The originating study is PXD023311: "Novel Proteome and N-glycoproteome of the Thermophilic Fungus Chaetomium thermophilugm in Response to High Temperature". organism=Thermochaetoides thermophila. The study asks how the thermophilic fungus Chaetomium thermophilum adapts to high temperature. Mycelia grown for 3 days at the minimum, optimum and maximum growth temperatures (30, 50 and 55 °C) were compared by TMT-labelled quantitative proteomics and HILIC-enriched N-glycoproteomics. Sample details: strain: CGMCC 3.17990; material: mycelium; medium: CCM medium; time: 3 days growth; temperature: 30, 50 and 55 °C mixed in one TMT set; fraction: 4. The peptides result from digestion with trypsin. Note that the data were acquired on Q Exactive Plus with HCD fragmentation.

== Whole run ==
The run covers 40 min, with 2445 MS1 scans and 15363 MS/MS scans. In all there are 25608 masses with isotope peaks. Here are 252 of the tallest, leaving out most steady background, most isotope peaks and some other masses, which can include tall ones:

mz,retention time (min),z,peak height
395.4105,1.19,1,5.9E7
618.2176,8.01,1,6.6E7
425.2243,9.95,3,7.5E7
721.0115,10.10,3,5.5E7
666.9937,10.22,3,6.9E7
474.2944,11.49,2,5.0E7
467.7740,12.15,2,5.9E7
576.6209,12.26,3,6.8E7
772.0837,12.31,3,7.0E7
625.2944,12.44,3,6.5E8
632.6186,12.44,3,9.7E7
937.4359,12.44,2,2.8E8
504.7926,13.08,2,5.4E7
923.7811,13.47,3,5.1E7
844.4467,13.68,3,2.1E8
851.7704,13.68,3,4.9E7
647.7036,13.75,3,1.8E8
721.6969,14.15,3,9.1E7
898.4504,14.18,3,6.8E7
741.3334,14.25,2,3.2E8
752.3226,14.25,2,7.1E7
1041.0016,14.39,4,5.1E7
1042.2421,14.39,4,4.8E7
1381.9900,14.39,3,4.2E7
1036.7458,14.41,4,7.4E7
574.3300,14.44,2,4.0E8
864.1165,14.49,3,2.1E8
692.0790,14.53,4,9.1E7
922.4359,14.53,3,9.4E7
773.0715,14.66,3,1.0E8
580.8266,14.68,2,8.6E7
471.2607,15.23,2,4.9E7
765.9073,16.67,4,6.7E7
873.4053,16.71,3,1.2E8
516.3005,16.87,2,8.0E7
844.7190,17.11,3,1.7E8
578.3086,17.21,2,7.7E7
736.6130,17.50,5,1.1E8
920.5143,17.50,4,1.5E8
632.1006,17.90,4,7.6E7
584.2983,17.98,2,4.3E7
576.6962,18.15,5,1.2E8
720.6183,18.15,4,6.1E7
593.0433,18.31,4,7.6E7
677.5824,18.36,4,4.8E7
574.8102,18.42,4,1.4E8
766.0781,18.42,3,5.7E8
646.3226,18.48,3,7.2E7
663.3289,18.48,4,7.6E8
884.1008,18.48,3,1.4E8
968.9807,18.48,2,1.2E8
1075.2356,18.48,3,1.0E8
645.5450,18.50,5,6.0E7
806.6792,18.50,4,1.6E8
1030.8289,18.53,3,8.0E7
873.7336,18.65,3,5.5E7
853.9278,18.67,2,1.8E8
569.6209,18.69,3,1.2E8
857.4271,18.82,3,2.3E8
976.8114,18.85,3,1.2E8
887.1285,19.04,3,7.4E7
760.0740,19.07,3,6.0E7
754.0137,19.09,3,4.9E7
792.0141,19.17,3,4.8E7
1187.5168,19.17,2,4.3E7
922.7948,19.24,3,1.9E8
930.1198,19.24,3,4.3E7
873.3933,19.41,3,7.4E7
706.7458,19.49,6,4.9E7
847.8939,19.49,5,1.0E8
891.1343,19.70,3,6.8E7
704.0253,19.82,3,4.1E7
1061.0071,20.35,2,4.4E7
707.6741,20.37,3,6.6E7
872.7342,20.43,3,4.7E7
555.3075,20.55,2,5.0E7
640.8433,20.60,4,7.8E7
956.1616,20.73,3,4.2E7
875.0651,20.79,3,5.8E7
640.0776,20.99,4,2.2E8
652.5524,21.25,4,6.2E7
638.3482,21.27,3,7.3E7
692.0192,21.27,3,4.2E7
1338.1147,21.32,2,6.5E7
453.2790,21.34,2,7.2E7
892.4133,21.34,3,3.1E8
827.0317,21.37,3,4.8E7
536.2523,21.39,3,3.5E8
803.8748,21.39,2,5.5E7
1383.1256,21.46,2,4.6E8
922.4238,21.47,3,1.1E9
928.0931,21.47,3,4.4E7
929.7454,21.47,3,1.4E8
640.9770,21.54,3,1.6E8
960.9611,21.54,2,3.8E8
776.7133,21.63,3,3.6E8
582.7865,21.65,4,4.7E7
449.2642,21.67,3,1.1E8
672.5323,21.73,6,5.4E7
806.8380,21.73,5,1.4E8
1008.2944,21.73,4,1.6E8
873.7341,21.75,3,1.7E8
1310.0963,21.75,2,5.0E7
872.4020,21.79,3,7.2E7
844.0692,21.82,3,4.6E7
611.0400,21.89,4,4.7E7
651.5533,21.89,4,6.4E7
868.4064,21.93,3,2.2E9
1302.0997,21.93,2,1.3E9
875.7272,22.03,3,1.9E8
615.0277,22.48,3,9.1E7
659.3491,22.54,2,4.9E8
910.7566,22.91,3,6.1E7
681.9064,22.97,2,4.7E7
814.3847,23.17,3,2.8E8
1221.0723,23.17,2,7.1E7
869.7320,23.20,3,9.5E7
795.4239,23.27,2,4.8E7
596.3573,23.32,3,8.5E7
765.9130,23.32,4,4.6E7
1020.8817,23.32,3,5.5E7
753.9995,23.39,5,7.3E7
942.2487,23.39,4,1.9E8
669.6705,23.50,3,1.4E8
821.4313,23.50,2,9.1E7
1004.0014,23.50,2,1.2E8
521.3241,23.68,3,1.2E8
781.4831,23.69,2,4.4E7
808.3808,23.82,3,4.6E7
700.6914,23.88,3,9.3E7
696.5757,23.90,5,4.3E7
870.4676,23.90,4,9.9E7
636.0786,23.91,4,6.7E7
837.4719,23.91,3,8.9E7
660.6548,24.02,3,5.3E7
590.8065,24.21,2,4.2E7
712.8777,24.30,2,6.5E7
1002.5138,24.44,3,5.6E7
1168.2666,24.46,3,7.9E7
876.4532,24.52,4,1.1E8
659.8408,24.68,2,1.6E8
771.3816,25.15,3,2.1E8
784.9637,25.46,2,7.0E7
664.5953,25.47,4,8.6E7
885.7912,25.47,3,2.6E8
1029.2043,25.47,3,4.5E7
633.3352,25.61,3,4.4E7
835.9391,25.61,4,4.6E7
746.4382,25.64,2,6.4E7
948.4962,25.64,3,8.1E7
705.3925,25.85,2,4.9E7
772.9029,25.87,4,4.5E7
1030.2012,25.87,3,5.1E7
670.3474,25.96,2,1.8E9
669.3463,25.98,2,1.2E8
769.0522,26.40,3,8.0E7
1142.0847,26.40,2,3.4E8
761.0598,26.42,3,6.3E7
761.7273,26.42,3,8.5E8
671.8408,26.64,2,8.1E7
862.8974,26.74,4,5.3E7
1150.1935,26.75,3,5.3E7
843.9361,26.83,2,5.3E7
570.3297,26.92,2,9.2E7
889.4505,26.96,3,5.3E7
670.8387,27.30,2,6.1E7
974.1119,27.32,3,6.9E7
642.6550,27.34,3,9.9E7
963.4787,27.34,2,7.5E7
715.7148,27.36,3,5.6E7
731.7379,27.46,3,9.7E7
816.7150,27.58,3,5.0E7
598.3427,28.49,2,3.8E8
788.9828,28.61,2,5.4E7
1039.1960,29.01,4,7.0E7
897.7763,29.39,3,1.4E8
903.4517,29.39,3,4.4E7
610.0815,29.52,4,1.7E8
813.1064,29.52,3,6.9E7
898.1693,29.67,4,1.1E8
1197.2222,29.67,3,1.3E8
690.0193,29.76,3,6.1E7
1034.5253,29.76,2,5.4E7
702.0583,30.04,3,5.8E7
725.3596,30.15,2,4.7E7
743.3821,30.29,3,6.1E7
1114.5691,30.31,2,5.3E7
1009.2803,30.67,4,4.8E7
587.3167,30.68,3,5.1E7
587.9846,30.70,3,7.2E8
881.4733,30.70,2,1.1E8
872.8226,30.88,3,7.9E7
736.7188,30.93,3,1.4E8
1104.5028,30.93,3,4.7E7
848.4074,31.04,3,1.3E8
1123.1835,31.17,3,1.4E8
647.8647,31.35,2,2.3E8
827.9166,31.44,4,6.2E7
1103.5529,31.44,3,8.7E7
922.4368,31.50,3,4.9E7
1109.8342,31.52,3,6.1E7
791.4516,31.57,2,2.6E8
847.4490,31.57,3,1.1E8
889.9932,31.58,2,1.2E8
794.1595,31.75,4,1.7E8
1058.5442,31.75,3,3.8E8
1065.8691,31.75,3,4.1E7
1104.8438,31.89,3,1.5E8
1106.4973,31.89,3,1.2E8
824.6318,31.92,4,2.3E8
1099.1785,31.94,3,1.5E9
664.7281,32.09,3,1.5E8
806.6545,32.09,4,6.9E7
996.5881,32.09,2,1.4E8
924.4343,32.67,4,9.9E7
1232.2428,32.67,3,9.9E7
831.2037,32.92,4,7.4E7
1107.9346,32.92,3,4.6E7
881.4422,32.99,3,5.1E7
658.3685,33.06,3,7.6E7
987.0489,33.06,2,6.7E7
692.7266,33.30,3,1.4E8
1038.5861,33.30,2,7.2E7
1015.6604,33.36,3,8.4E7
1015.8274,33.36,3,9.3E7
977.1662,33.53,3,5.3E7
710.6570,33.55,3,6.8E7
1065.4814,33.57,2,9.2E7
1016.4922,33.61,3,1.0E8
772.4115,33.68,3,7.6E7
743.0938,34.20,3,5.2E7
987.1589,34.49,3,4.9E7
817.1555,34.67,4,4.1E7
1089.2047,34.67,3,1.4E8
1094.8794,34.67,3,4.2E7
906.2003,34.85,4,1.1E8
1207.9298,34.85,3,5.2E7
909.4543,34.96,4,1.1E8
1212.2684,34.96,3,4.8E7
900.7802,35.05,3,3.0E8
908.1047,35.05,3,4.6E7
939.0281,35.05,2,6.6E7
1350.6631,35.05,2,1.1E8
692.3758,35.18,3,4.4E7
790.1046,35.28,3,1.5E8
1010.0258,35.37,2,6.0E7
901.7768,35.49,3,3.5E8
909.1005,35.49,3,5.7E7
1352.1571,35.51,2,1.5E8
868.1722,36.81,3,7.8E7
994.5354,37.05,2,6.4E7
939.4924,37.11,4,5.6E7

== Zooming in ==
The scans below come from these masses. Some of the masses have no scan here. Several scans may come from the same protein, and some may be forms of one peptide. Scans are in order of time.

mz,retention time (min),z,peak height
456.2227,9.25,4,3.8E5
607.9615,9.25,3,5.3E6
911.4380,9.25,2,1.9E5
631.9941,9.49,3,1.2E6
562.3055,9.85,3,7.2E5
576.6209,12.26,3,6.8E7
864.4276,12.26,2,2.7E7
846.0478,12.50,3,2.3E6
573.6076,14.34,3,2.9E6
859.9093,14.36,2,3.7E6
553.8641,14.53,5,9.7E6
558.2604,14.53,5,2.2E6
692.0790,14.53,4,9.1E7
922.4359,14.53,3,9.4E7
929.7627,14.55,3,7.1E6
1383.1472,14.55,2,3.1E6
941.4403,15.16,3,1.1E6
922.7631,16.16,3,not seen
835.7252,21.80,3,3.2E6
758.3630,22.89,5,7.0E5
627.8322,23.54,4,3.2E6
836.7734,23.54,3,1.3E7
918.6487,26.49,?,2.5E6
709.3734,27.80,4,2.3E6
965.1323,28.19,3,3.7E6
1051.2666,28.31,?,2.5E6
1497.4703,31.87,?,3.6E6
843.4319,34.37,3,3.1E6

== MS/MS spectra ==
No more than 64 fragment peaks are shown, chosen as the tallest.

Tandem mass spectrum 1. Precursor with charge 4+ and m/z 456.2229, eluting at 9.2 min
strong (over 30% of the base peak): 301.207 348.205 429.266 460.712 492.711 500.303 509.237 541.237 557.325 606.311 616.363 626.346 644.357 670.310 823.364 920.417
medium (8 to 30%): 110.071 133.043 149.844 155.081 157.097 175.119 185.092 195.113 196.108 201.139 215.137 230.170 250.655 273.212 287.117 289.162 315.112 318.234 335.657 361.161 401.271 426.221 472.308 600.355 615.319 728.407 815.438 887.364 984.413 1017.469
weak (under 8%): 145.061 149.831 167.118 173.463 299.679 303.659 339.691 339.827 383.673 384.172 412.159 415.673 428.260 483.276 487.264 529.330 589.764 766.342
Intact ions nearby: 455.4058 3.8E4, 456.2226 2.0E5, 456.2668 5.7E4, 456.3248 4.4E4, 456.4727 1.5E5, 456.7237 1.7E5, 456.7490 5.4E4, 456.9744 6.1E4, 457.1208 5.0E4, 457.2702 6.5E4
Suggested sequence: (tmt)-AQAGSPPPGC(cam)PM(ox)HNR
Reliability: high, 99%
Protein: Holocytochrome c-type synthase (CTHT_0046440, G0S9M6, Chaetomium thermophilum)
Peaks accounted for: 429.266 [b(2)]; 557.325 [b(4)]; 606.311 [y(5)-CH4SO]; 509.237 [y(9)-CH4SO 2+]; 920.417 [y(8)-CH4SO]; 500.303 [b(3)]; 644.357 [b(5)]; 492.711 [y(8) 2+]; 460.712 [y(8)-CH4SO 2+]; 541.237 [y(9) 2+]; 616.363 [a(5)]; 626.346 [b(5)-H2O]; 670.310 [y(5)]; 823.364 [y(7)-CH4SO]; 301.207 [b(1)]; 315.112 [PGC(cam) internal]; 984.413 [y(8)]; 175.119 [y(1)]; 110.071 [H immonium]; 426.221 [y(3)]; 230.170 [cleaved tag]; 472.308 [a(3)]; 887.364 [y(7)]; 133.043 [C(cam) immonium]; 1017.469 [y(9)-CH4SO]; 155.081 [PG internal]; 335.657 [y(5) 2+]; 157.097 [SP-CO internal]; 289.162 [y(2)]; 361.161 [y(9) 3+]; 401.271 [a(2)]; 195.113 [PP internal]; 185.092 [SP internal]; 273.212 [a(1)]; 766.342 [y(6)-CH4SO]; 415.673 [y(6) 2+]; 167.118 [PP-CO internal]; 303.659 [y(5)-CH4SO 2+]; 145.061 [GS internal]; 483.276 [b(3)-NH3]; 589.764 [y(10) 2+]; 383.673 [y(6)-CH4SO 2+]; 529.330 [a(4)]

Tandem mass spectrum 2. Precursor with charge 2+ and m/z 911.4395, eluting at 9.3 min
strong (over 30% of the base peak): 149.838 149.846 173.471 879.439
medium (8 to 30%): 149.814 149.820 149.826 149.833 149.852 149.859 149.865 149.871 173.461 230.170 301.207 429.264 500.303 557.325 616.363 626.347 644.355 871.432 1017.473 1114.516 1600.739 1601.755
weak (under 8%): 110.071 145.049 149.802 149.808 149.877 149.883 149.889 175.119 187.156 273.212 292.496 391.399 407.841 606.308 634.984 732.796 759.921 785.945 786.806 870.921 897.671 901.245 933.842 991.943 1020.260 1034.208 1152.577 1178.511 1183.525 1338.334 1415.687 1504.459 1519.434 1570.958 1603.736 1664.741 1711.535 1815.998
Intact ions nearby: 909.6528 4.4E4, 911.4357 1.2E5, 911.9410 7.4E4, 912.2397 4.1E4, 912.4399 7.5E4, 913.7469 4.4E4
Same neutral mass as scan 1, in a different charge state and at about the same time. The peaks in common include that scan's b(1), b(2), b(3), b(4), b(5) and y(1).
Suggested sequence: (tmt)-AQAGSPPPGC(cam)PM(ox)HNR
Reliability: high, 99%
Protein: Holocytochrome c-type synthase (CTHT_0046440, G0S9M6, Chaetomium thermophilum)
Peaks accounted for: 879.439 [precursor-CH4SO 2+]; 644.355 [b(5)]; 1114.516 [y(10)-CH4SO]; 230.170 [cleaved tag]; 301.207 [b(1)]; 429.264 [b(2)]; 557.325 [b(4)]; 616.363 [a(5)]; 1017.473 [y(9)-CH4SO]; 500.303 [b(3)]; 626.347 [b(5)-H2O]; 1178.511 [y(10)]; 110.071 [H immonium]; 175.119 [y(1)]; 1152.577 [b(10)]; 273.212 [a(1)]; 606.308 [y(5)-CH4SO]

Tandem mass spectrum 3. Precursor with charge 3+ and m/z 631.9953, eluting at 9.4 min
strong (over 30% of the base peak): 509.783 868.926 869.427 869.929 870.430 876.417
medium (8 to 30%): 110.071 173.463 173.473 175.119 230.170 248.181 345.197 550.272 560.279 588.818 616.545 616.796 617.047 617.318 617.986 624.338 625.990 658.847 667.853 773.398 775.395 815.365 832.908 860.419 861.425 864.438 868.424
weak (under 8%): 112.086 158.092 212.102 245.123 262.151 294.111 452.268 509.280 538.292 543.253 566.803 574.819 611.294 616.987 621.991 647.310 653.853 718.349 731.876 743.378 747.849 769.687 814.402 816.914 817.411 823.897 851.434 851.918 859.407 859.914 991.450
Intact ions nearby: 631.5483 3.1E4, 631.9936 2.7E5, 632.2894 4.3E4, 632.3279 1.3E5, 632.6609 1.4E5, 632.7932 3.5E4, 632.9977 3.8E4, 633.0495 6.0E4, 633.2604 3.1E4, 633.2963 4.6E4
Suggested sequence: (tmt)-DSNK(tmt)DGTASPNSSR
Reliability: high, 99%
Protein: Serine/threonine-protein phosphatase 2A 56 kDa regulatory subunit (CTHT_0061290, G0SF98, Chaetomium thermophilum)
Peaks accounted for: 876.417 [y(9)]; 509.783 [b(5) 2+]; 775.395 [y(13) 2+]; 230.170 [cleaved tag]; 625.990 [precursor-H2O 3+]; 667.853 [b(9) 2+]; 175.119 [y(1)]; 624.338 [b(8) 2+]; 345.197 [b(1)]; 560.279 [y(5)]; 588.818 [b(7) 2+]; 773.398 [b(11) 2+]; 658.847 [b(9)-H2O 2+]; 647.310 [y(6)]; 538.292 [b(6) 2+]; 718.349 [y(7)]; 158.092 [y(1)-NH3]; 991.450 [y(10)]; 731.876 [y(12) 2+]; 817.411 [b(12) 2+ M+1]; 112.086 [R-NH3 immonium]; 452.268 [b(4) 2+]; 543.253 [y(5)-NH3]; 851.434 [b(13)-H2O 2+]; 262.151 [y(2)]; 816.914 [b(12) 2+]; 851.918 [b(13)-NH3 2+]; 245.123 [y(2)-NH3]

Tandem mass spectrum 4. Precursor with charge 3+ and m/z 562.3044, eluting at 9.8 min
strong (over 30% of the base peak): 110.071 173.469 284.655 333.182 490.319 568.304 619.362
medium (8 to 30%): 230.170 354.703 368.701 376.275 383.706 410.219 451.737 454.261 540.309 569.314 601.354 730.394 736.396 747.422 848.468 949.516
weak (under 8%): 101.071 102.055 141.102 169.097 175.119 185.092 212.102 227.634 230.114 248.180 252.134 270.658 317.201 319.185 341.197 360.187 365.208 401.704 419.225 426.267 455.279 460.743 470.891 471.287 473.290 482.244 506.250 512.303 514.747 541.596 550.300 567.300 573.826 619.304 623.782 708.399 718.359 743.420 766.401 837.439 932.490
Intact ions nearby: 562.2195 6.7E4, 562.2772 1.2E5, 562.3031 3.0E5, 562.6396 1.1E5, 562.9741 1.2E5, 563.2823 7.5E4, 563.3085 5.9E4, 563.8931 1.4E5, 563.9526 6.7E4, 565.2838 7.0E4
Suggested sequence: (tmt)-SHNPATTQENK(tmt)
Reliability: high, 99%
Protein: Bis(5'-adenosyl)-triphosphatase (CTHT_0032930, G0S5H0, Chaetomium thermophilum)
Peaks accounted for: 284.655 [b(3) 2+]; 568.304 [b(3)]; 619.362 [y(3)]; 110.071 [H immonium]; 490.319 [y(2)]; 333.182 [b(4) 2+]; 230.170 [cleaved tag]; 454.261 [b(2)]; 848.468 [y(5)]; 747.422 [y(4)]; 949.516 [y(6)]; 368.701 [b(5) 2+]; 410.219 [b(6)-H2O 2+]; 376.275 [y(1)]; 730.394 [y(4)-NH3]; 736.396 [b(5)]; 540.309 [a(3)]; 601.354 [y(3)-H2O]; 169.097 [PA internal]; 102.055 [E immonium]; 317.201 [b(1)]; 932.490 [y(6)-NH3]; 708.399 [a(5)]; 227.634 [b(2) 2+]; 419.225 [b(6) 2+]; 426.267 [a(2)]; 837.439 [b(6)]; 473.290 [y(2)-NH3]; 360.187 [b(5)-NH3 2+]; 365.208 [y(4)-H2O 2+]; 141.102 [PA-CO internal]; 101.071 [Q immonium]; 212.102 [NP internal]; 460.743 [b(7)-H2O 2+]; 230.114 [TQ internal]

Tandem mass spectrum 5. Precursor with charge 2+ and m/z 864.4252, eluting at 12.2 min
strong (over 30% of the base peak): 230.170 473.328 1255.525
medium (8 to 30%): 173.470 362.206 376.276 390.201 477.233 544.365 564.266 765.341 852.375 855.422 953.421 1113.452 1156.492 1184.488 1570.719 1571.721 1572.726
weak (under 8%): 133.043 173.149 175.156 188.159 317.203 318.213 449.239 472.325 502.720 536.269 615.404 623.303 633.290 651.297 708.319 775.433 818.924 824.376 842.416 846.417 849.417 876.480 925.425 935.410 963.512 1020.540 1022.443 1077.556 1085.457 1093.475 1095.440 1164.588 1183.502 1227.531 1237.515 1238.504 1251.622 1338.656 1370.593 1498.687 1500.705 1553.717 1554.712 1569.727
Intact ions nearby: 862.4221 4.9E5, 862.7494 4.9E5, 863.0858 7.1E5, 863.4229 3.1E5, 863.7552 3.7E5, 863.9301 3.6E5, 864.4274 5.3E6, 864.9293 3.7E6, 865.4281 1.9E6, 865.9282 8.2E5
Suggested sequence: (tmt)-C(cam)SSSGGSTC(cam)AAPK(tmt)
Reliability: high, 99%
Protein: SH3b domain-containing protein (CTHT_0004310, G0RZV2, Chaetomium thermophilum)
Peaks accounted for: 473.328 [y(2)]; 230.170 [cleaved tag]; 1255.525 [b(11)]; 1184.488 [b(10)]; 1113.452 [b(9)]; 544.365 [y(3)]; 390.201 [b(1)]; 376.276 [y(1)]; 855.422 [precursor-H2O 2+]; 362.206 [a(1)]; 477.233 [b(2)]; 852.375 [b(7)]; 1156.492 [a(10)]; 953.421 [b(8)]; 564.266 [b(3)]; 765.341 [b(6)]; 615.404 [y(4)]; 651.297 [b(4)]; 775.433 [y(5)]; 1227.531 [a(11)]; 1077.556 [y(9)]; 1338.656 [y(12)]; 708.319 [b(5)]; 876.480 [y(6)]; 1164.588 [y(10)]; 1085.457 [a(9)]; 1251.622 [y(11)]; 536.269 [a(3)]; 1020.540 [y(8)]; 963.512 [y(7)]; 449.239 [a(2)]; 935.410 [b(8)-H2O]; 623.303 [a(4)]; 824.376 [a(7)]; 133.043 [C(cam) immonium]; 925.425 [a(8)]; 1095.440 [b(9)-H2O]; 633.290 [b(4)-H2O]; 1237.515 [b(11)-H2O]

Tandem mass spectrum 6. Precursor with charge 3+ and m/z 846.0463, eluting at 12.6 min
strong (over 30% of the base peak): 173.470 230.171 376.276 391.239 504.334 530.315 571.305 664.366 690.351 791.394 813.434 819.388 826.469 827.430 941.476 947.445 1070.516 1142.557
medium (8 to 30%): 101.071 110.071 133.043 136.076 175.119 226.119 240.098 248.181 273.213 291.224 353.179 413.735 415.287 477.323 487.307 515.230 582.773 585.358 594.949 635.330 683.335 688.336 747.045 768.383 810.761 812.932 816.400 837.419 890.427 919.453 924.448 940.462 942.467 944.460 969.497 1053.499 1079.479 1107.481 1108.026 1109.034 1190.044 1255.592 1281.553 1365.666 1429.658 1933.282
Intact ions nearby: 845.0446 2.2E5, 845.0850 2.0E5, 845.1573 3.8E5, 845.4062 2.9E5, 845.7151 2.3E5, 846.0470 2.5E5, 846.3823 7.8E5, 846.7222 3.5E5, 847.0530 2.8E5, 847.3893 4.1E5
Suggested sequence: K(tmt)GDC(cam)EQC(cam)SSGQENYC(cam)QK(tmt)
Reliability: high, 98%
Protein: alcohol dehydrogenase (NADP(+)) (CTHT_0000590, G0RYU3, Chaetomium thermophilum)
Peaks accounted for: 230.171 [cleaved tag]; 664.366 [y(3)]; 504.334 [y(2)]; 376.276 [y(1)]; 530.315 [b(3)]; 947.445 [b(6)]; 791.394 [a(5)]; 819.388 [b(5)]; 941.476 [y(5)]; 827.430 [y(4)]; 1070.516 [y(6)]; 690.351 [b(4)]; 919.453 [a(6)]; 1107.481 [b(7)]; 133.043 [C(cam) immonium]; 101.071 [Q immonium]; 1429.658 [y(10)]; 1079.479 [a(7)]; 487.307 [y(2)-NH3]; 1255.592 [y(8)]; 415.287 [b(2)]; 924.448 [y(5)-NH3]; 136.076 [Y immonium]; 1053.499 [y(6)-NH3]; 1281.553 [b(9)]

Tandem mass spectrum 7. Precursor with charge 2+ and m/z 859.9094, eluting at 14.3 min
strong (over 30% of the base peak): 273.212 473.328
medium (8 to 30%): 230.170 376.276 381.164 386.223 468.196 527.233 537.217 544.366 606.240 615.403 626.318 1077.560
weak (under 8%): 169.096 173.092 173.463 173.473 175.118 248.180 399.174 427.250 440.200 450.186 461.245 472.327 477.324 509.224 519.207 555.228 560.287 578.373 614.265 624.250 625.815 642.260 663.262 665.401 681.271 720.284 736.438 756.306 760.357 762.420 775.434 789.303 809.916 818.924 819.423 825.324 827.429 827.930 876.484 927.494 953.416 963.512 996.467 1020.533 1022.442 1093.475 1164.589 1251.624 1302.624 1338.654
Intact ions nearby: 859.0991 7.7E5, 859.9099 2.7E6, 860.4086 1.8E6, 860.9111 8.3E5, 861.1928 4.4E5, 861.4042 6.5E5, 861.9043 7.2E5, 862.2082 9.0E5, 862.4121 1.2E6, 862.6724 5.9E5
Against scan 5, this peptide measures about 9.03 Da lighter. Recurring here: scan 5's y(5), y(6), y(7), y(8), y(9), y(10), y(11) and y(12). Shifted by that mass: scan 5's b(1) to 381.164, b(2) to 468.196, b(3) to 555.228, b(4) to 642.260, b(6) to 756.306.
Suggested sequence: (tmt)-C(triox)SSSGGSTC(cam)AAPK(tmt)
Reliability: fairly high, 90%
Protein: SH3b domain-containing protein (CTHT_0004310, G0RZV2, Chaetomium thermophilum)
Peaks accounted for: 473.328 [y(2)]; 381.164 [b(1)]; 230.170 [cleaved tag]; 544.366 [y(3)]; 376.276 [y(1)]; 626.318 [y(11) 2+]; 468.196 [b(2)]; 615.403 [y(4)]; 1077.560 [y(9)]; 537.217 [b(3)-H2O]; 527.233 [a(3)]; 775.434 [y(5)]; 624.250 [b(4)-H2O]; 1020.533 [y(8)]; 1164.589 [y(10)]; 555.228 [b(3)]; 756.306 [b(6)]; 876.484 [y(6)]; 1251.624 [y(11)]; 1338.654 [y(12)]; 681.271 [b(5)-H2O]; 963.512 [y(7)]; 614.265 [a(4)]; 450.186 [b(2)-H2O]; 825.324 [b(7)-H2O]; 440.200 [a(2)]; 642.260 [b(4)]; 169.096 [AP internal]

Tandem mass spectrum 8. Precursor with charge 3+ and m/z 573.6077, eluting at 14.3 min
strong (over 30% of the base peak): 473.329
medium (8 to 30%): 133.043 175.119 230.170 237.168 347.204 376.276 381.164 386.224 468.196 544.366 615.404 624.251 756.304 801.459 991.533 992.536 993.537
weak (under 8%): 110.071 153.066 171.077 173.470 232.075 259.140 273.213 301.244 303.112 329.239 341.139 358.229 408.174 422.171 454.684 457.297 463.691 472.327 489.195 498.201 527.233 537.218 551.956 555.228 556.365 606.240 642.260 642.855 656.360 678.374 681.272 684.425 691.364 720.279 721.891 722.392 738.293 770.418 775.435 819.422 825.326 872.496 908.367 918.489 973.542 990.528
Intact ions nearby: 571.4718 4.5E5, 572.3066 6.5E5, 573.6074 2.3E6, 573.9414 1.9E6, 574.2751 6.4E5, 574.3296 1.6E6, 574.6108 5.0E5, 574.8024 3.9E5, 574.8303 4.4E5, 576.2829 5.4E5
Same neutral mass as scan 7, in a different charge state and at about the same time. Recurring here: that scan's b(3), b(4), b(6), y(1), y(2), y(3), y(4) and y(5).
Suggested sequence: (tmt)-C(triox)SSSGGSTC(cam)AAPK(tmt)
Reliability: fairly high, 90%
Protein: SH3b domain-containing protein (CTHT_0004310, G0RZV2, Chaetomium thermophilum)
Peaks accounted for: 473.329 [y(2)]; 376.276 [y(1)]; 230.170 [cleaved tag]; 237.168 [y(2) 2+]; 544.366 [y(3)]; 756.304 [b(6)]; 133.043 [C(cam) immonium]; 381.164 [b(1)]; 615.404 [y(4)]; 624.251 [b(4)-H2O]; 468.196 [b(2)]; 825.326 [b(7)-H2O]; 681.272 [b(5)-H2O]; 537.218 [b(3)-H2O]; 555.228 [b(3)]; 527.233 [a(3)]; 775.435 [y(5)]; 642.260 [b(4)]; 738.293 [b(6)-H2O]; 303.112 [C(cam)AA internal]; 232.075 [C(cam)A internal]

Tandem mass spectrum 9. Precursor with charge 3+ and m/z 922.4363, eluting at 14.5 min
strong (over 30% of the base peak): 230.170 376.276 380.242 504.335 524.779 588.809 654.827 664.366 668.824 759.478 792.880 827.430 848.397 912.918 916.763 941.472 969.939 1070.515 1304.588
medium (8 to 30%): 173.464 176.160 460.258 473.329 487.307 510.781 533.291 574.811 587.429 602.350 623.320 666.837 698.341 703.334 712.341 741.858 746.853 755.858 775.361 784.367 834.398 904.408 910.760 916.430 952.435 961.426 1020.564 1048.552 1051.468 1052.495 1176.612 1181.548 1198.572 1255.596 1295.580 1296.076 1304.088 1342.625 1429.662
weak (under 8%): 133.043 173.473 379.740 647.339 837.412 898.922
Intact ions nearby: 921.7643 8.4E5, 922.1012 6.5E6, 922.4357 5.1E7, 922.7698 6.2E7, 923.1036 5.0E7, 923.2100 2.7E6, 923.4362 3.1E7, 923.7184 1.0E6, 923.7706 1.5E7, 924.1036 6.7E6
Compared with scan 6, this peptide measures about 229.17 Da heavier. Recurring here: that scan's y(1), y(2), y(3), y(4), y(5), y(6), y(8) and y(10). Moved by the same mass: that scan's b(3) to 759.478, b(5) to 1048.552, b(6) to 1176.612.
Suggested sequence: (tmt)-K(tmt)GDC(cam)EQC(cam)SSGQENYC(cam)QK(tmt)
Reliability: high, 99%
Protein: alcohol dehydrogenase (NADP(+)) (CTHT_0000590, G0RYU3, Chaetomium thermophilum)
Peaks accounted for: 664.366 [y(3)]; 230.170 [cleaved tag]; 380.242 [b(3) 2+]; 941.472 [y(5)]; 376.276 [y(1)]; 827.430 [y(4)]; 916.763 [precursor-NH3 3+]; 504.335 [y(2)]; 588.809 [b(6) 2+]; 668.824 [b(7) 2+]; 848.397 [b(11) 2+]; 1070.515 [y(6)]; 524.779 [b(5) 2+]; 969.939 [b(13) 2+]; 912.918 [b(12) 2+]; 759.478 [b(3)]; 712.341 [b(8) 2+]; 784.367 [b(10) 2+]; 755.858 [b(9) 2+]; 1176.612 [b(6)]; 1048.552 [b(5)]; 746.853 [b(9)-H2O 2+]; 1255.596 [y(8)]; 587.429 [b(1)]; 703.334 [b(8)-H2O 2+]; 775.361 [b(10)-H2O 2+]; 916.430 [precursor-H2O 3+]; 1052.495 [y(6)-H2O]; 1342.625 [y(9)]; 487.307 [y(2)-NH3]; 1429.662 [y(10)]; 961.426 [b(13)-NH3 2+]; 1051.468 [b(14) 2+]; 1198.572 [y(7)]; 460.258 [b(4) 2+]; 1181.548 [y(7)-NH3]; 904.408 [b(12)-NH3 2+]; 647.339 [y(3)-NH3]; 133.043 [C(cam) immonium]

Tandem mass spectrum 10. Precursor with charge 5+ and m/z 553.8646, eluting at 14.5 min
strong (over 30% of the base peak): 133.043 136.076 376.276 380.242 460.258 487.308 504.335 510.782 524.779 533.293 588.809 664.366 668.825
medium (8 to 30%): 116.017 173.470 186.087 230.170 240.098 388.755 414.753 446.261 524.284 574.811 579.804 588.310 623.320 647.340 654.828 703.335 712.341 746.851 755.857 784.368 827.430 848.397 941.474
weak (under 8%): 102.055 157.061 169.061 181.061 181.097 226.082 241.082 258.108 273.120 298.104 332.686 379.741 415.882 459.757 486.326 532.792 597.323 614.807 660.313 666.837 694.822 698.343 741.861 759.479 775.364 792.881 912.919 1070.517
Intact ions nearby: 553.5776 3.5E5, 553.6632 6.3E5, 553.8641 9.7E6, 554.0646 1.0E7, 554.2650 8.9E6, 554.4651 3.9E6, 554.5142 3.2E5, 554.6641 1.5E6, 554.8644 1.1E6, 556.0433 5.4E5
Same neutral mass as scan 9, at another charge and at about the same time. Shared peaks include that scan's b(11) 2+, b(12) 2+, y(1), y(2), y(3), y(4), y(5) and y(6).
Suggested sequence: (tmt)-K(tmt)GDC(cam)EQC(cam)SSGQENYC(cam)QK(tmt)
Reliability: high, 99%
Protein: alcohol dehydrogenase (NADP(+)) (CTHT_0000590, G0RYU3, Chaetomium thermophilum)
Peaks accounted for: 504.335 [y(2)]; 524.779 [b(5) 2+]; 588.809 [b(6) 2+]; 376.276 [y(1)]; 664.366 [y(3)]; 136.076 [Y immonium]; 460.258 [b(4) 2+]; 380.242 [b(3) 2+]; 133.043 [C(cam) immonium]; 487.308 [y(2)-NH3]; 668.825 [b(7) 2+]; 230.170 [cleaved tag]; 827.430 [y(4)]; 712.341 [b(8) 2+]; 755.857 [b(9) 2+]; 848.397 [b(11) 2+]; 186.087 [GQ internal]; 941.474 [y(5)]; 784.368 [b(10) 2+]; 703.335 [b(8)-H2O 2+]; 647.340 [y(3)-NH3]; 746.851 [b(9)-H2O 2+]; 579.804 [b(6)-H2O 2+]; 240.098 [EQ-H2O internal]; 912.919 [b(12) 2+]; 332.686 [y(3) 2+]; 775.364 [b(10)-H2O 2+]; 102.055 [E immonium]; 486.326 [y(2)-H2O]; 258.108 [EQ internal]; 660.313 [b(7)-NH3 2+]; 273.120 [SGQ internal]; 1070.517 [y(6)]; 759.479 [b(3)]

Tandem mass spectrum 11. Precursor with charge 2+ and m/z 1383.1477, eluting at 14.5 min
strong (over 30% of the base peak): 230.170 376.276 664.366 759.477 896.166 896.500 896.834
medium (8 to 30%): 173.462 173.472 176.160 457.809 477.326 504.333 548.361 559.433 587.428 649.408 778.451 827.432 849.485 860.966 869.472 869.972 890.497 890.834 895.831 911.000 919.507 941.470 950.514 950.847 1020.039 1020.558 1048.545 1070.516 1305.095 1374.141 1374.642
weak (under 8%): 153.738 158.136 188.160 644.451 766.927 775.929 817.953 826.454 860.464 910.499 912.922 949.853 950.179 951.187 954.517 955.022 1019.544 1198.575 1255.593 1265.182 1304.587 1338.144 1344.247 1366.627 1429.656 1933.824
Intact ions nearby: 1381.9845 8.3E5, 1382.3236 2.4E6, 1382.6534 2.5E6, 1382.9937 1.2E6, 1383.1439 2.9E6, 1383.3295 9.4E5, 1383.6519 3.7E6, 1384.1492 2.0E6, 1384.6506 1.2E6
Same neutral mass as scan 10, in a different charge state and at about the same time. The peaks in common include that scan's b(3), b(12) 2+, y(1), y(2), y(3), y(4), y(5) and y(6).
Suggested sequence: (tmt)-K(tmt)GDC(cam)EQC(cam)SSGQENYC(cam)QK(tmt)
Reliability: high, 99%
Protein: alcohol dehydrogenase (NADP(+)) (CTHT_0000590, G0RYU3, Chaetomium thermophilum)
Peaks accounted for: 230.170 [cleaved tag]; 759.477 [b(3)]; 664.366 [y(3)]; 376.276 [y(1)]; 1374.642 [precursor-NH3 2+]; 587.428 [b(1)]; 941.470 [y(5)]; 504.333 [y(2)]; 827.432 [y(4)]; 1048.545 [b(5)]; 559.433 [a(1)]; 919.507 [b(4)]; 1020.558 [a(5)]; 1374.141 [precursor-H2O 2+]; 1070.516 [y(6)]; 1255.593 [y(8)]; 1429.656 [y(10)]; 912.922 [b(12) 2+]; 644.451 [b(2)]; 1198.575 [y(7)]

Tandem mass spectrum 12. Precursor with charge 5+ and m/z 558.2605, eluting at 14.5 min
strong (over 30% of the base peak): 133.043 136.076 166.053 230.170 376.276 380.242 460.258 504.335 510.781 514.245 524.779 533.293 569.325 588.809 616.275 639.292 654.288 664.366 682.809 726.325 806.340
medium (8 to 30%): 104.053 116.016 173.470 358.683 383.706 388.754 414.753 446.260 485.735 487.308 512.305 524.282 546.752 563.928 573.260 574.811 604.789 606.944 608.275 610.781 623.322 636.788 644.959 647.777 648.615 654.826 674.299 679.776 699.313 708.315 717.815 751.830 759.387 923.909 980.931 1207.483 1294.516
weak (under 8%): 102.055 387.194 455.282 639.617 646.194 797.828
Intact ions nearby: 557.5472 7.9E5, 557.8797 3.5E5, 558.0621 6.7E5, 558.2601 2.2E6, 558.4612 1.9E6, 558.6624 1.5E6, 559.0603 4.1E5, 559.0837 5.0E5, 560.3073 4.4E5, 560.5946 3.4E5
Against scan 9, this peptide measures about 21.98 Da heavier. Recurring here: scan 9's b(3) 2+, b(4) 2+, b(5) 2+, b(6) 2+, y(1), y(2) and y(3). Moved by the same mass, divided by the ion's charge: that scan's b(12) 2+ to 923.909, b(13) 2+ to 980.931.
Suggested sequence: (tmt)-K(tmt)GDC(cam)EQC(cam)SSGQENYC(cam)QK(tmt) plus a sodium ion in place of a proton (+21.982 Da), site not determined
Reliability: fairly high, 90%
Protein: alcohol dehydrogenase (NADP(+)) (CTHT_0000590, G0RYU3, Chaetomium thermophilum)
Peaks accounted for: 524.779 [b(5) 2+]; 380.242 [b(3) 2+]; 682.809 [y(9) 2+]; 726.325 [y(10) 2+]; 460.258 [b(4) 2+]; 588.809 [b(6) 2+]; 504.335 [y(2)]; 376.276 [y(1)]; 136.076 [Y immonium]; 639.292 [y(8) 2+]; 806.340 [y(11) 2+]; 133.043 [C(cam) immonium]; 664.366 [y(3)]; 230.170 [cleaved tag]; 487.308 [y(2)-NH3]; 717.815 [y(10)-NH3 2+]; 980.931 [b(13) 2+]; 546.752 [y(6) 2+]; 610.781 [y(7) 2+]; 923.909 [b(12) 2+]; 674.299 [y(9)-NH3 2+]; 797.828 [y(11)-NH3 2+]; 102.055 [E immonium]

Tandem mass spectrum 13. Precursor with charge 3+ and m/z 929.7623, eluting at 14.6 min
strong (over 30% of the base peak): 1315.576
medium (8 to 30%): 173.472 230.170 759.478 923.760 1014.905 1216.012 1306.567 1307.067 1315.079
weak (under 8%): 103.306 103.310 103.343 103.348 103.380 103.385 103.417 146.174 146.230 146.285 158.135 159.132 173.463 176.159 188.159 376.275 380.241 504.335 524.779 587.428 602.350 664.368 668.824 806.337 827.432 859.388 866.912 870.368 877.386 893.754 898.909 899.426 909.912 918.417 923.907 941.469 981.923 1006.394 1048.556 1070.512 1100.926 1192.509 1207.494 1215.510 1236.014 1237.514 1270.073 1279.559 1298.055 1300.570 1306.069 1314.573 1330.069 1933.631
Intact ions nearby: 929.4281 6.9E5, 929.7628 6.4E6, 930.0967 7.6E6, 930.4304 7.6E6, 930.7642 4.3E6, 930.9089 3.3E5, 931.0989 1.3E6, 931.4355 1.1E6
The same neutral mass and time as scan 12, whose b(3) 2+, b(5) 2+, b(12) 2+, y(2), y(3) and y(11) 2+ are here too. So it is probably the same peptide, although on its own this scan gives no match.
Suggested sequence: unassigned

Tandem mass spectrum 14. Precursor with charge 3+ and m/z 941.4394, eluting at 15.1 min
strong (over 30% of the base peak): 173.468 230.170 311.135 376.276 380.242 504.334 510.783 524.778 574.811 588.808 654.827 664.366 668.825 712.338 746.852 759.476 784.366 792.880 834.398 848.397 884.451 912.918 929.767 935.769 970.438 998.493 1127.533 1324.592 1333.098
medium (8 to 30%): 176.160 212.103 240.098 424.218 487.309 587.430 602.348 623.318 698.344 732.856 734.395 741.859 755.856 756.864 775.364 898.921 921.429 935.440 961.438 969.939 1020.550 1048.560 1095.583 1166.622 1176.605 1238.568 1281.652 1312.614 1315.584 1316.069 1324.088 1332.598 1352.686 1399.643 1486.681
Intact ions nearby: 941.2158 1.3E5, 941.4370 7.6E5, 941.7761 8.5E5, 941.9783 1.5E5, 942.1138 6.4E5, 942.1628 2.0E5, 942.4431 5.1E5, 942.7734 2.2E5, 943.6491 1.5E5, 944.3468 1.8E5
Suggested sequence: unidentified

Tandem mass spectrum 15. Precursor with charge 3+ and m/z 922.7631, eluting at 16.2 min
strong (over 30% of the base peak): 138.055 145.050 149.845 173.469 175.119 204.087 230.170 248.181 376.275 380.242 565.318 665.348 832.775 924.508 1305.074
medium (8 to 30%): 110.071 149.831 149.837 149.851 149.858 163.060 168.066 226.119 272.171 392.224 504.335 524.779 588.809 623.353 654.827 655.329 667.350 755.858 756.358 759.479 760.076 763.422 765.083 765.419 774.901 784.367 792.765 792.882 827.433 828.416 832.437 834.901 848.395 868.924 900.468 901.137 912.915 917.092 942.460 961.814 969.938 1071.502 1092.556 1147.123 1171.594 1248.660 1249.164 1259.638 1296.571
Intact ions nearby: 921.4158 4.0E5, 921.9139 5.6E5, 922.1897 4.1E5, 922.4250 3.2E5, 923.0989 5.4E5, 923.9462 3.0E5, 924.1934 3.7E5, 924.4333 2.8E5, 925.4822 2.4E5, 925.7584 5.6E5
Against scan 9, this peptide measures about 0.98 Da heavier. Recurring here: that scan's b(5) 2+, b(6) 2+, b(9) 2+, b(10) 2+, b(11) 2+, b(12) 2+, b(13) 2+ and y(1). Shifted by that mass: scan 9's y(3) to 665.348, y(4) to 828.416, y(5) to 942.460, y(6) to 1071.502.
Suggested sequence: (tmt)-K(tmt)GDC(cam)EQC(cam)SSGQENYC(cam)Q(deam)K(tmt)
Reliability: fairly high, 90%
Other contenders: (tmt)-K(tmt)GDC(cam)EQC(cam)SSGQEN(deam)YC(cam)QK(tmt) (very low, 5%)
The site of the modification is ambiguous.
Protein: alcohol dehydrogenase (NADP(+)) (CTHT_0000590, G0RYU3, Chaetomium thermophilum)
Peaks accounted for, taking the likeliest candidate: 230.170 [cleaved tag]; 380.242 [b(3) 2+]; 376.275 [y(1)]; 665.348 [y(3)]; 848.395 [b(11) 2+]; 917.092 [precursor-NH3 3+]; 588.809 [b(6) 2+]; 524.779 [b(5) 2+]; 1071.502 [y(6)]; 912.915 [b(12) 2+]; 759.479 [b(3)]; 784.367 [b(10) 2+]; 942.460 [y(5)]; 828.416 [y(4)]; 969.938 [b(13) 2+]; 756.358 [b(9) 2+ M+1]; 755.858 [b(9) 2+]

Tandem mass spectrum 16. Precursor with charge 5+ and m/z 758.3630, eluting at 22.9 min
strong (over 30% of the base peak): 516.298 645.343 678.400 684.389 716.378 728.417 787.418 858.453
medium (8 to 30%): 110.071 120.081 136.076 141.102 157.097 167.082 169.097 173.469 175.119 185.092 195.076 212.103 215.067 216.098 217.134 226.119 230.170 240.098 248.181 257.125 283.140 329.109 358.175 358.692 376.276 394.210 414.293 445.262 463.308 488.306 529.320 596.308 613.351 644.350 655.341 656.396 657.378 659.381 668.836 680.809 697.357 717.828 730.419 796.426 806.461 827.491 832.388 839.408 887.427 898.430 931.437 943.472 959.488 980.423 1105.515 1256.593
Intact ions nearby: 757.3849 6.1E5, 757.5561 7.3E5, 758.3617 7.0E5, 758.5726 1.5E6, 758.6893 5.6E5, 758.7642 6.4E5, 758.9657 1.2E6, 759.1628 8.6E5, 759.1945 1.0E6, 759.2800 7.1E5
Suggested sequence: (tmt)-TAAGDAAALNPNALPNHPTPDDVRNS(ph)YTTEQTR
Reliability: medium, 80%
Other contenders: anything else (very low, 20%)
Protein: MARVEL domain-containing protein (CTHT_0065350, G0SG78, Chaetomium thermophilum), if the peptide is right
Peaks accounted for: 645.343 [b(5)]; 716.378 [b(6)]; 787.418 [b(7)]; 858.453 [b(8)]; 230.170 [cleaved tag]; 110.071 [H immonium]; 1105.515 [y(19)-H3PO4 2+]; 668.836 [y(11)-H3PO4 2+]; 931.437 [y(16)-H3PO4 2+]; 175.119 [y(1)]; 136.076 [Y immonium]; 283.140 [PNA internal]; 832.388 [y(14)-H3PO4 2+]; 717.828 [y(11) 2+]; 898.430 [y(7)]; 980.423 [y(16) 2+]

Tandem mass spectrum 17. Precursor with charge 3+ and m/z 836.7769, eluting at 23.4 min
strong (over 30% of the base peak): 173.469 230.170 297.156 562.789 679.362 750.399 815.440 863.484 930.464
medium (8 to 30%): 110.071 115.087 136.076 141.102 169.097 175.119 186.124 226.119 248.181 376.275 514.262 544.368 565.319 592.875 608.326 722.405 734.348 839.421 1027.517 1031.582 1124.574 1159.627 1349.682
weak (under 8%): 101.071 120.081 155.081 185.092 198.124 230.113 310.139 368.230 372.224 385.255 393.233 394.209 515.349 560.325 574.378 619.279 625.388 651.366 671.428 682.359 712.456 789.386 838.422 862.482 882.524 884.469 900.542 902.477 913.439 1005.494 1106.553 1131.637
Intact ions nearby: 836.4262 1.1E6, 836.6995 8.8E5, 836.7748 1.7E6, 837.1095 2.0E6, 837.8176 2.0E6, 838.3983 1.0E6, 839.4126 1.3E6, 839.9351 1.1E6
Suggested sequence: (tmt)-YTGGAAIPAQPQPPN(deam)GANSTPIR
Reliability: high, 98%
Protein: Serine/threonine-protein phosphatase 2A 56 kDa regulatory subunit (CTHT_0061290, G0SF98, Chaetomium thermophilum)
Peaks accounted for: 750.399 [b(6)]; 863.484 [b(7)]; 562.789 [y(11) 2+]; 930.464 [y(9)]; 815.440 [y(8)]; 230.170 [cleaved tag]; 679.362 [b(5)]; 297.156 [PAQ internal]; 226.119 [QP internal]; 1124.574 [y(11)]; 169.097 [PA internal]; 1027.517 [y(10)]; 1349.682 [y(13)]; 514.262 [y(10) 2+]; 1159.627 [b(10)]; 136.076 [Y immonium]; 141.102 [PA-CO internal]; 175.119 [y(1)]; 722.405 [a(6)]; 608.326 [b(4)]; 1031.582 [b(9)]; 310.139 [PPN(deam) internal]; 1106.553 [y(11)-H2O]; 198.124 [QP-CO internal]; 385.255 [y(3)]; 1131.637 [a(10)]; 651.366 [a(5)]; 393.233 [b(1)]; 101.071 [Q immonium]; 394.209 [PAQP internal]; 368.230 [y(3)-NH3]; 913.439 [y(9)-NH3]

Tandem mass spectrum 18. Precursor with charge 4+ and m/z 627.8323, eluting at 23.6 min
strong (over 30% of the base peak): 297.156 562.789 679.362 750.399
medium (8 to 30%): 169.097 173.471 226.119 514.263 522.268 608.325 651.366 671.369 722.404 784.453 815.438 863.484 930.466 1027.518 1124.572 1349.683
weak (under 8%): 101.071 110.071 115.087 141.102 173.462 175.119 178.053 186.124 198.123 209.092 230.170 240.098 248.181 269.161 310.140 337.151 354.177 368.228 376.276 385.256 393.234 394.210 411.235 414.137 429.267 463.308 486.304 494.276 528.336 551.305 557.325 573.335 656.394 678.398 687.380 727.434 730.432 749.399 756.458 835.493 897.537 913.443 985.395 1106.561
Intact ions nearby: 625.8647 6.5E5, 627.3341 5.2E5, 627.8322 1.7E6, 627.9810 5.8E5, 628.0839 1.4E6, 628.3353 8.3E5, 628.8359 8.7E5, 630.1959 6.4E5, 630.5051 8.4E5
Same neutral mass as scan 17, at another charge and at about the same time. Recurring here: that scan's y(3), y(8), y(9), y(10), y(10) 2+, y(11), y(11) 2+ and y(13).
Suggested sequence: (tmt)-YTGGAAIPAQPQPPN(deam)GANSTPIR
Reliability: high, 99%
Protein: Serine/threonine-protein phosphatase 2A 56 kDa regulatory subunit (CTHT_0061290, G0SF98, Chaetomium thermophilum)
Peaks accounted for: 750.399 [b(6)]; 679.362 [b(5)]; 562.789 [y(11) 2+]; 297.156 [PAQ internal]; 930.466 [y(9)]; 863.484 [b(7)]; 815.438 [y(8)]; 514.263 [y(10) 2+]; 1027.518 [y(10)]; 1124.572 [y(11)]; 226.119 [QP internal]; 608.325 [b(4)]; 1349.683 [y(13)]; 651.366 [a(5)]; 169.097 [PA internal]; 722.404 [a(6)]; 522.268 [PAQPQ internal]; 310.140 [PPN(deam) internal]; 687.380 [y(6)]; 230.170 [cleaved tag]; 385.256 [y(3)]; 175.119 [y(1)]; 101.071 [Q immonium]; 141.102 [PA-CO internal]; 394.210 [PAQP internal]; 573.335 [y(5)]; 393.234 [b(1)]; 1106.561 [y(11)-H2O]; 486.304 [y(4)]; 354.177 [QPQ internal]; 835.493 [a(7)]; 368.228 [y(3)-NH3]; 913.443 [y(9)-NH3]; 494.276 [b(2)]; 198.123 [QP-CO internal]; 551.305 [b(3)]

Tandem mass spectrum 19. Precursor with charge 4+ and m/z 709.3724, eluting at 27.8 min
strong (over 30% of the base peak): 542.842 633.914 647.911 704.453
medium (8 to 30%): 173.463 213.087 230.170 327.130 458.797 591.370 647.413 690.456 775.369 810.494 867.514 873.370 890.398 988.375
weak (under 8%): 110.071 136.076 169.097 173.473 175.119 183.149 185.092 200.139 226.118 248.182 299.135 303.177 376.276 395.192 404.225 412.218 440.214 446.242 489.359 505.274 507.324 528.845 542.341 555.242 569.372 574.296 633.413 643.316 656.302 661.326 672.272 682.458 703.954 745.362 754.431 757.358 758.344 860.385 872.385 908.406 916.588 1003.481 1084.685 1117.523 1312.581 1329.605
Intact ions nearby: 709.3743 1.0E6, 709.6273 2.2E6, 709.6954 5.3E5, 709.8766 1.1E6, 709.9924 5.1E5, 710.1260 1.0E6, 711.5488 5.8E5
Suggested sequence: (tmt)-SELK(tmt)PAPILPDNIDNSS(ph)TTQR
Reliability: fairly high, 95%
Protein: MARVEL domain-containing protein (CTHT_0065350, G0SG78, Chaetomium thermophilum)
Peaks accounted for: 647.911 [b(8) 2+]; 704.453 [b(9) 2+]; 542.842 [b(6) 2+]; 458.797 [b(4) 2+]; 890.398 [y(8)-H3PO4]; 327.130 [PDN internal]; 775.369 [y(7)-H3PO4]; 810.494 [b(11) 2+]; 867.514 [b(12) 2+]; 988.375 [y(8)]; 591.370 [b(7) 2+]; 213.087 [PD internal]; 230.170 [cleaved tag]; 661.326 [y(6)-H3PO4]; 574.296 [y(5)-H3PO4]; 175.119 [y(1)]; 916.588 [b(4)]; 505.274 [y(4)]; 440.214 [LPDN internal]; 1329.605 [y(12)-H3PO4]; 555.242 [PDNID internal]; 404.225 [y(3)]; 185.092 [PD-CO internal]; 1084.685 [b(6)]; 446.242 [b(2)]; 1117.523 [y(10)-H3PO4]; 1003.481 [y(9)-H3PO4]; 169.097 [PA internal]; 507.324 [b(5) 2+]; 672.272 [y(5)]; 303.177 [y(2)]

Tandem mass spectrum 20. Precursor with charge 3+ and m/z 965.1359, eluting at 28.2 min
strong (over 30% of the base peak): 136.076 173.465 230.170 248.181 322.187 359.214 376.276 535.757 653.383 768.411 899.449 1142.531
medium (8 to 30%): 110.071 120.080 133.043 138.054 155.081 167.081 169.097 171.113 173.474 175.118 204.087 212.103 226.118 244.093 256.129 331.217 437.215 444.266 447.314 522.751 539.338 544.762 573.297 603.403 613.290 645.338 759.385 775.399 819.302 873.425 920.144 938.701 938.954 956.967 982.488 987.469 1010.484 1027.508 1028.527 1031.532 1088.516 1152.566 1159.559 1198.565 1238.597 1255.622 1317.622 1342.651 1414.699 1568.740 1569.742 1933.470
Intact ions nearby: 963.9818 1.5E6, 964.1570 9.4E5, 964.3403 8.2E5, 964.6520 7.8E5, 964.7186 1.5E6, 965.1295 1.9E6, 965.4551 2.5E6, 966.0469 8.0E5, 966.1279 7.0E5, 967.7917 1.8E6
Suggested sequence: (tmt)-VDSNNNNTATGYASLDQMDNYK(tmt)
Reliability: fairly high, 90%
Protein: MARVEL domain-containing protein (CTHT_0065350, G0SG78, Chaetomium thermophilum)
Peaks accounted for: 230.170 [cleaved tag]; 376.276 [y(1)]; 136.076 [Y immonium]; 1142.531 [y(7)]; 768.411 [y(4)]; 653.383 [y(3)]; 899.449 [y(5)]; 987.469 [b(7)]; 539.338 [y(2)]; 1159.559 [b(9)]; 1027.508 [y(6)]; 1088.516 [b(8)]; 759.385 [b(5)]; 873.425 [b(6)]; 1342.651 [y(9)]; 444.266 [b(2)]; 1317.622 [b(11)]; 1255.622 [y(8)]; 645.338 [b(4)]; 1010.484 [y(6)-NH3]; 1238.597 [y(8)-NH3]

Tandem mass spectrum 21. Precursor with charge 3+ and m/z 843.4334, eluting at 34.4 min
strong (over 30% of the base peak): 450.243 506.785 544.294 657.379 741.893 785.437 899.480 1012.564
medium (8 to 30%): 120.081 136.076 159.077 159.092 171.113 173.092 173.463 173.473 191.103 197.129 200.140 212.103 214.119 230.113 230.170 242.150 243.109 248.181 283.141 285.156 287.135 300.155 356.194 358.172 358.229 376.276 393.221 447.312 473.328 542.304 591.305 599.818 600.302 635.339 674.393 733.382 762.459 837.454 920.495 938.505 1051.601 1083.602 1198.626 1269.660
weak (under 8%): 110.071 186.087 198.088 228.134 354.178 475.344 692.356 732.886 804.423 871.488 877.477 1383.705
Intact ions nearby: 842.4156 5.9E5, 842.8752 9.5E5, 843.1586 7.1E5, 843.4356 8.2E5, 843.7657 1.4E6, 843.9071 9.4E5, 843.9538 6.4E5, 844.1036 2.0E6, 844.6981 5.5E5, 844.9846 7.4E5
Suggested sequence: (tmt)-QGEIQNLADANVAAAVESAAAGGTA
Reliability: fairly high, 90%
Protein: Cytochrome b-c1 complex subunit 2, mitochondrial (CTHT_0007240, G0RYM7, Chaetomium thermophilum)
Peaks accounted for: 899.480 [b(6)]; 544.294 [b(3)]; 657.379 [b(4)]; 785.437 [b(5)]; 1012.564 [b(7)]; 230.170 [cleaved tag]; 287.135 [y(4)-H2O]; 1083.602 [b(8)]; 1198.626 [b(9)]; 230.113 [y(3)-H2O]; 358.172 [y(5)-H2O]; 159.077 [SA internal]; 191.103 [y(2)]; 214.119 [NV internal]; 356.194 [IQN internal]; 243.109 [QN internal]; 1269.660 [b(10)]; 300.155 [GEI internal]; 171.113 [VA internal]; 173.092 [y(2)-H2O]; 358.229 [b(1)]; 285.156 [ANV internal]; 242.150 [IQ internal]; 200.140 [NL-CO internal]; 186.087 [AN internal]; 228.134 [NL internal]; 1383.705 [b(11)]; 871.488 [a(6)]

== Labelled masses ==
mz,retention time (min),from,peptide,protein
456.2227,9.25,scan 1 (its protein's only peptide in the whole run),(tmt)-AQAGSPPPGC(cam)PM(ox)HNR,Holocytochrome c-type synthase (G0S9M6) (rests on one peptide)
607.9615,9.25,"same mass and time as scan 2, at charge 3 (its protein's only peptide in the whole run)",(tmt)-AQAGSPPPGC(cam)PM(ox)HNR,Holocytochrome c-type synthase (G0S9M6) (rests on one peptide)
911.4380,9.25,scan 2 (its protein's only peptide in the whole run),(tmt)-AQAGSPPPGC(cam)PM(ox)HNR,Holocytochrome c-type synthase (G0S9M6) (rests on one peptide)
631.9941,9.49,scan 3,(tmt)-DSNK(tmt)DGTASPNSSR,Serine/threonine-protein phosphatase 2A 56 kDa regulatory subunit (G0SF98)
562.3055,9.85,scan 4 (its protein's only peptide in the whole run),(tmt)-SHNPATTQENK(tmt),Bis(5'-adenosyl)-triphosphatase (G0S5H0) (rests on one peptide)
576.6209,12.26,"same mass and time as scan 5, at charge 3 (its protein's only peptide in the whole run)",(tmt)-C(cam)SSSGGSTC(cam)AAPK(tmt),SH3b domain-containing protein (G0RZV2) (rests on one peptide)
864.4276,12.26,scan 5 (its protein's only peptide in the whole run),(tmt)-C(cam)SSSGGSTC(cam)AAPK(tmt),SH3b domain-containing protein (G0RZV2) (rests on one peptide)
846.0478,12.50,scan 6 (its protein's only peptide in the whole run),K(tmt)GDC(cam)EQC(cam)SSGQENYC(cam)QK(tmt),alcohol dehydrogenase (NADP(+)) (G0RYU3) (rests on one peptide)
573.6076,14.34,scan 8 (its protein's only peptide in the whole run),(tmt)-C(triox)SSSGGSTC(cam)AAPK(tmt),SH3b domain-containing protein (G0RZV2) (rests on one peptide)
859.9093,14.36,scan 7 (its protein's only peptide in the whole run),(tmt)-C(triox)SSSGGSTC(cam)AAPK(tmt),SH3b domain-containing protein (G0RZV2) (rests on one peptide)
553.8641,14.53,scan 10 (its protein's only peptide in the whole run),(tmt)-K(tmt)GDC(cam)EQC(cam)SSGQENYC(cam)QK(tmt),alcohol dehydrogenase (NADP(+)) (G0RYU3) (rests on one peptide)
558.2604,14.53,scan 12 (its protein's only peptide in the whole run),"(tmt)-K(tmt)GDC(cam)EQC(cam)SSGQENYC(cam)QK(tmt) and a sodium ion in place of a proton (+21.982 Da), position not fixed by the fragments",alcohol dehydrogenase (NADP(+)) (G0RYU3) (rests on one peptide)
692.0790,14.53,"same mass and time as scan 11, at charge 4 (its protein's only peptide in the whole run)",(tmt)-K(tmt)GDC(cam)EQC(cam)SSGQENYC(cam)QK(tmt),alcohol dehydrogenase (NADP(+)) (G0RYU3) (rests on one peptide)
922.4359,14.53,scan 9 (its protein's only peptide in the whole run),(tmt)-K(tmt)GDC(cam)EQC(cam)SSGQENYC(cam)QK(tmt),alcohol dehydrogenase (NADP(+)) (G0RYU3) (rests on one peptide)
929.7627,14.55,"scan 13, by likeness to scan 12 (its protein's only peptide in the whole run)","(tmt)-K(tmt)GDC(cam)EQC(cam)SSGQENYC(cam)QK(tmt) plus a sodium ion in place of a proton (+21.982 Da), site not determined",alcohol dehydrogenase (NADP(+)) (G0RYU3) (rests on one peptide)
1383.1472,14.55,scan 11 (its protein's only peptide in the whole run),(tmt)-K(tmt)GDC(cam)EQC(cam)SSGQENYC(cam)QK(tmt),alcohol dehydrogenase (NADP(+)) (G0RYU3) (rests on one peptide)
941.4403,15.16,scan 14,no label,-
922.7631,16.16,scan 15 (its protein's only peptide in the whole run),(tmt)-K(tmt)GDC(cam)EQC(cam)SSGQENYC(cam)Q(deam)K(tmt) (site uncertain),alcohol dehydrogenase (NADP(+)) (G0RYU3) (rests on one peptide)
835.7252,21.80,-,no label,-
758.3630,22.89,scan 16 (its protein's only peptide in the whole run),(tmt)-TAAGDAAALNPNALPNHPTPDDVRNS(ph)YTTEQTR (uncertain),"MARVEL domain-containing protein (G0SG78), if the peptide is right (rests on one peptide)"
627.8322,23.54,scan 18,(tmt)-YTGGAAIPAQPQPPN(deam)GANSTPIR,Serine/threonine-protein phosphatase 2A 56 kDa regulatory subunit (G0SF98)
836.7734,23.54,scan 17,(tmt)-YTGGAAIPAQPQPPN(deam)GANSTPIR,Serine/threonine-protein phosphatase 2A 56 kDa regulatory subunit (G0SF98)
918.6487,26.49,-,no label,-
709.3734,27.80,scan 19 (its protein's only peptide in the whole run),(tmt)-SELK(tmt)PAPILPDNIDNSS(ph)TTQR,MARVEL domain-containing protein (G0SG78) (rests on one peptide)
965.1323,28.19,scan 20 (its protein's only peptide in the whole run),(tmt)-VDSNNNNTATGYASLDQMDNYK(tmt),MARVEL domain-containing protein (G0SG78) (rests on one peptide)
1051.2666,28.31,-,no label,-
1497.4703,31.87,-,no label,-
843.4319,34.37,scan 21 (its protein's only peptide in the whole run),(tmt)-QGEIQNLADANVAAAVESAAAGGTA,"Cytochrome b-c1 complex subunit 2, mitochondrial (G0RYM7) (rests on one peptide)"

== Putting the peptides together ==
- Scans 3, 17 and 18: 2 peptides of Serine/threonine-protein phosphatase 2A 56 kDa regulatory subunit (CTHT_0061290, G0SF98, Chaetomium thermophilum). These scans cover residues 24-37 and 94-116 of its 696 residues.
- Scans 19 and 20: 2 peptides of MARVEL domain-containing protein (CTHT_0065350, G0SG78, Chaetomium thermophilum). These scans cover residues 178-198 and 249-270 of its 313 residues. Scan 16 may belong here too.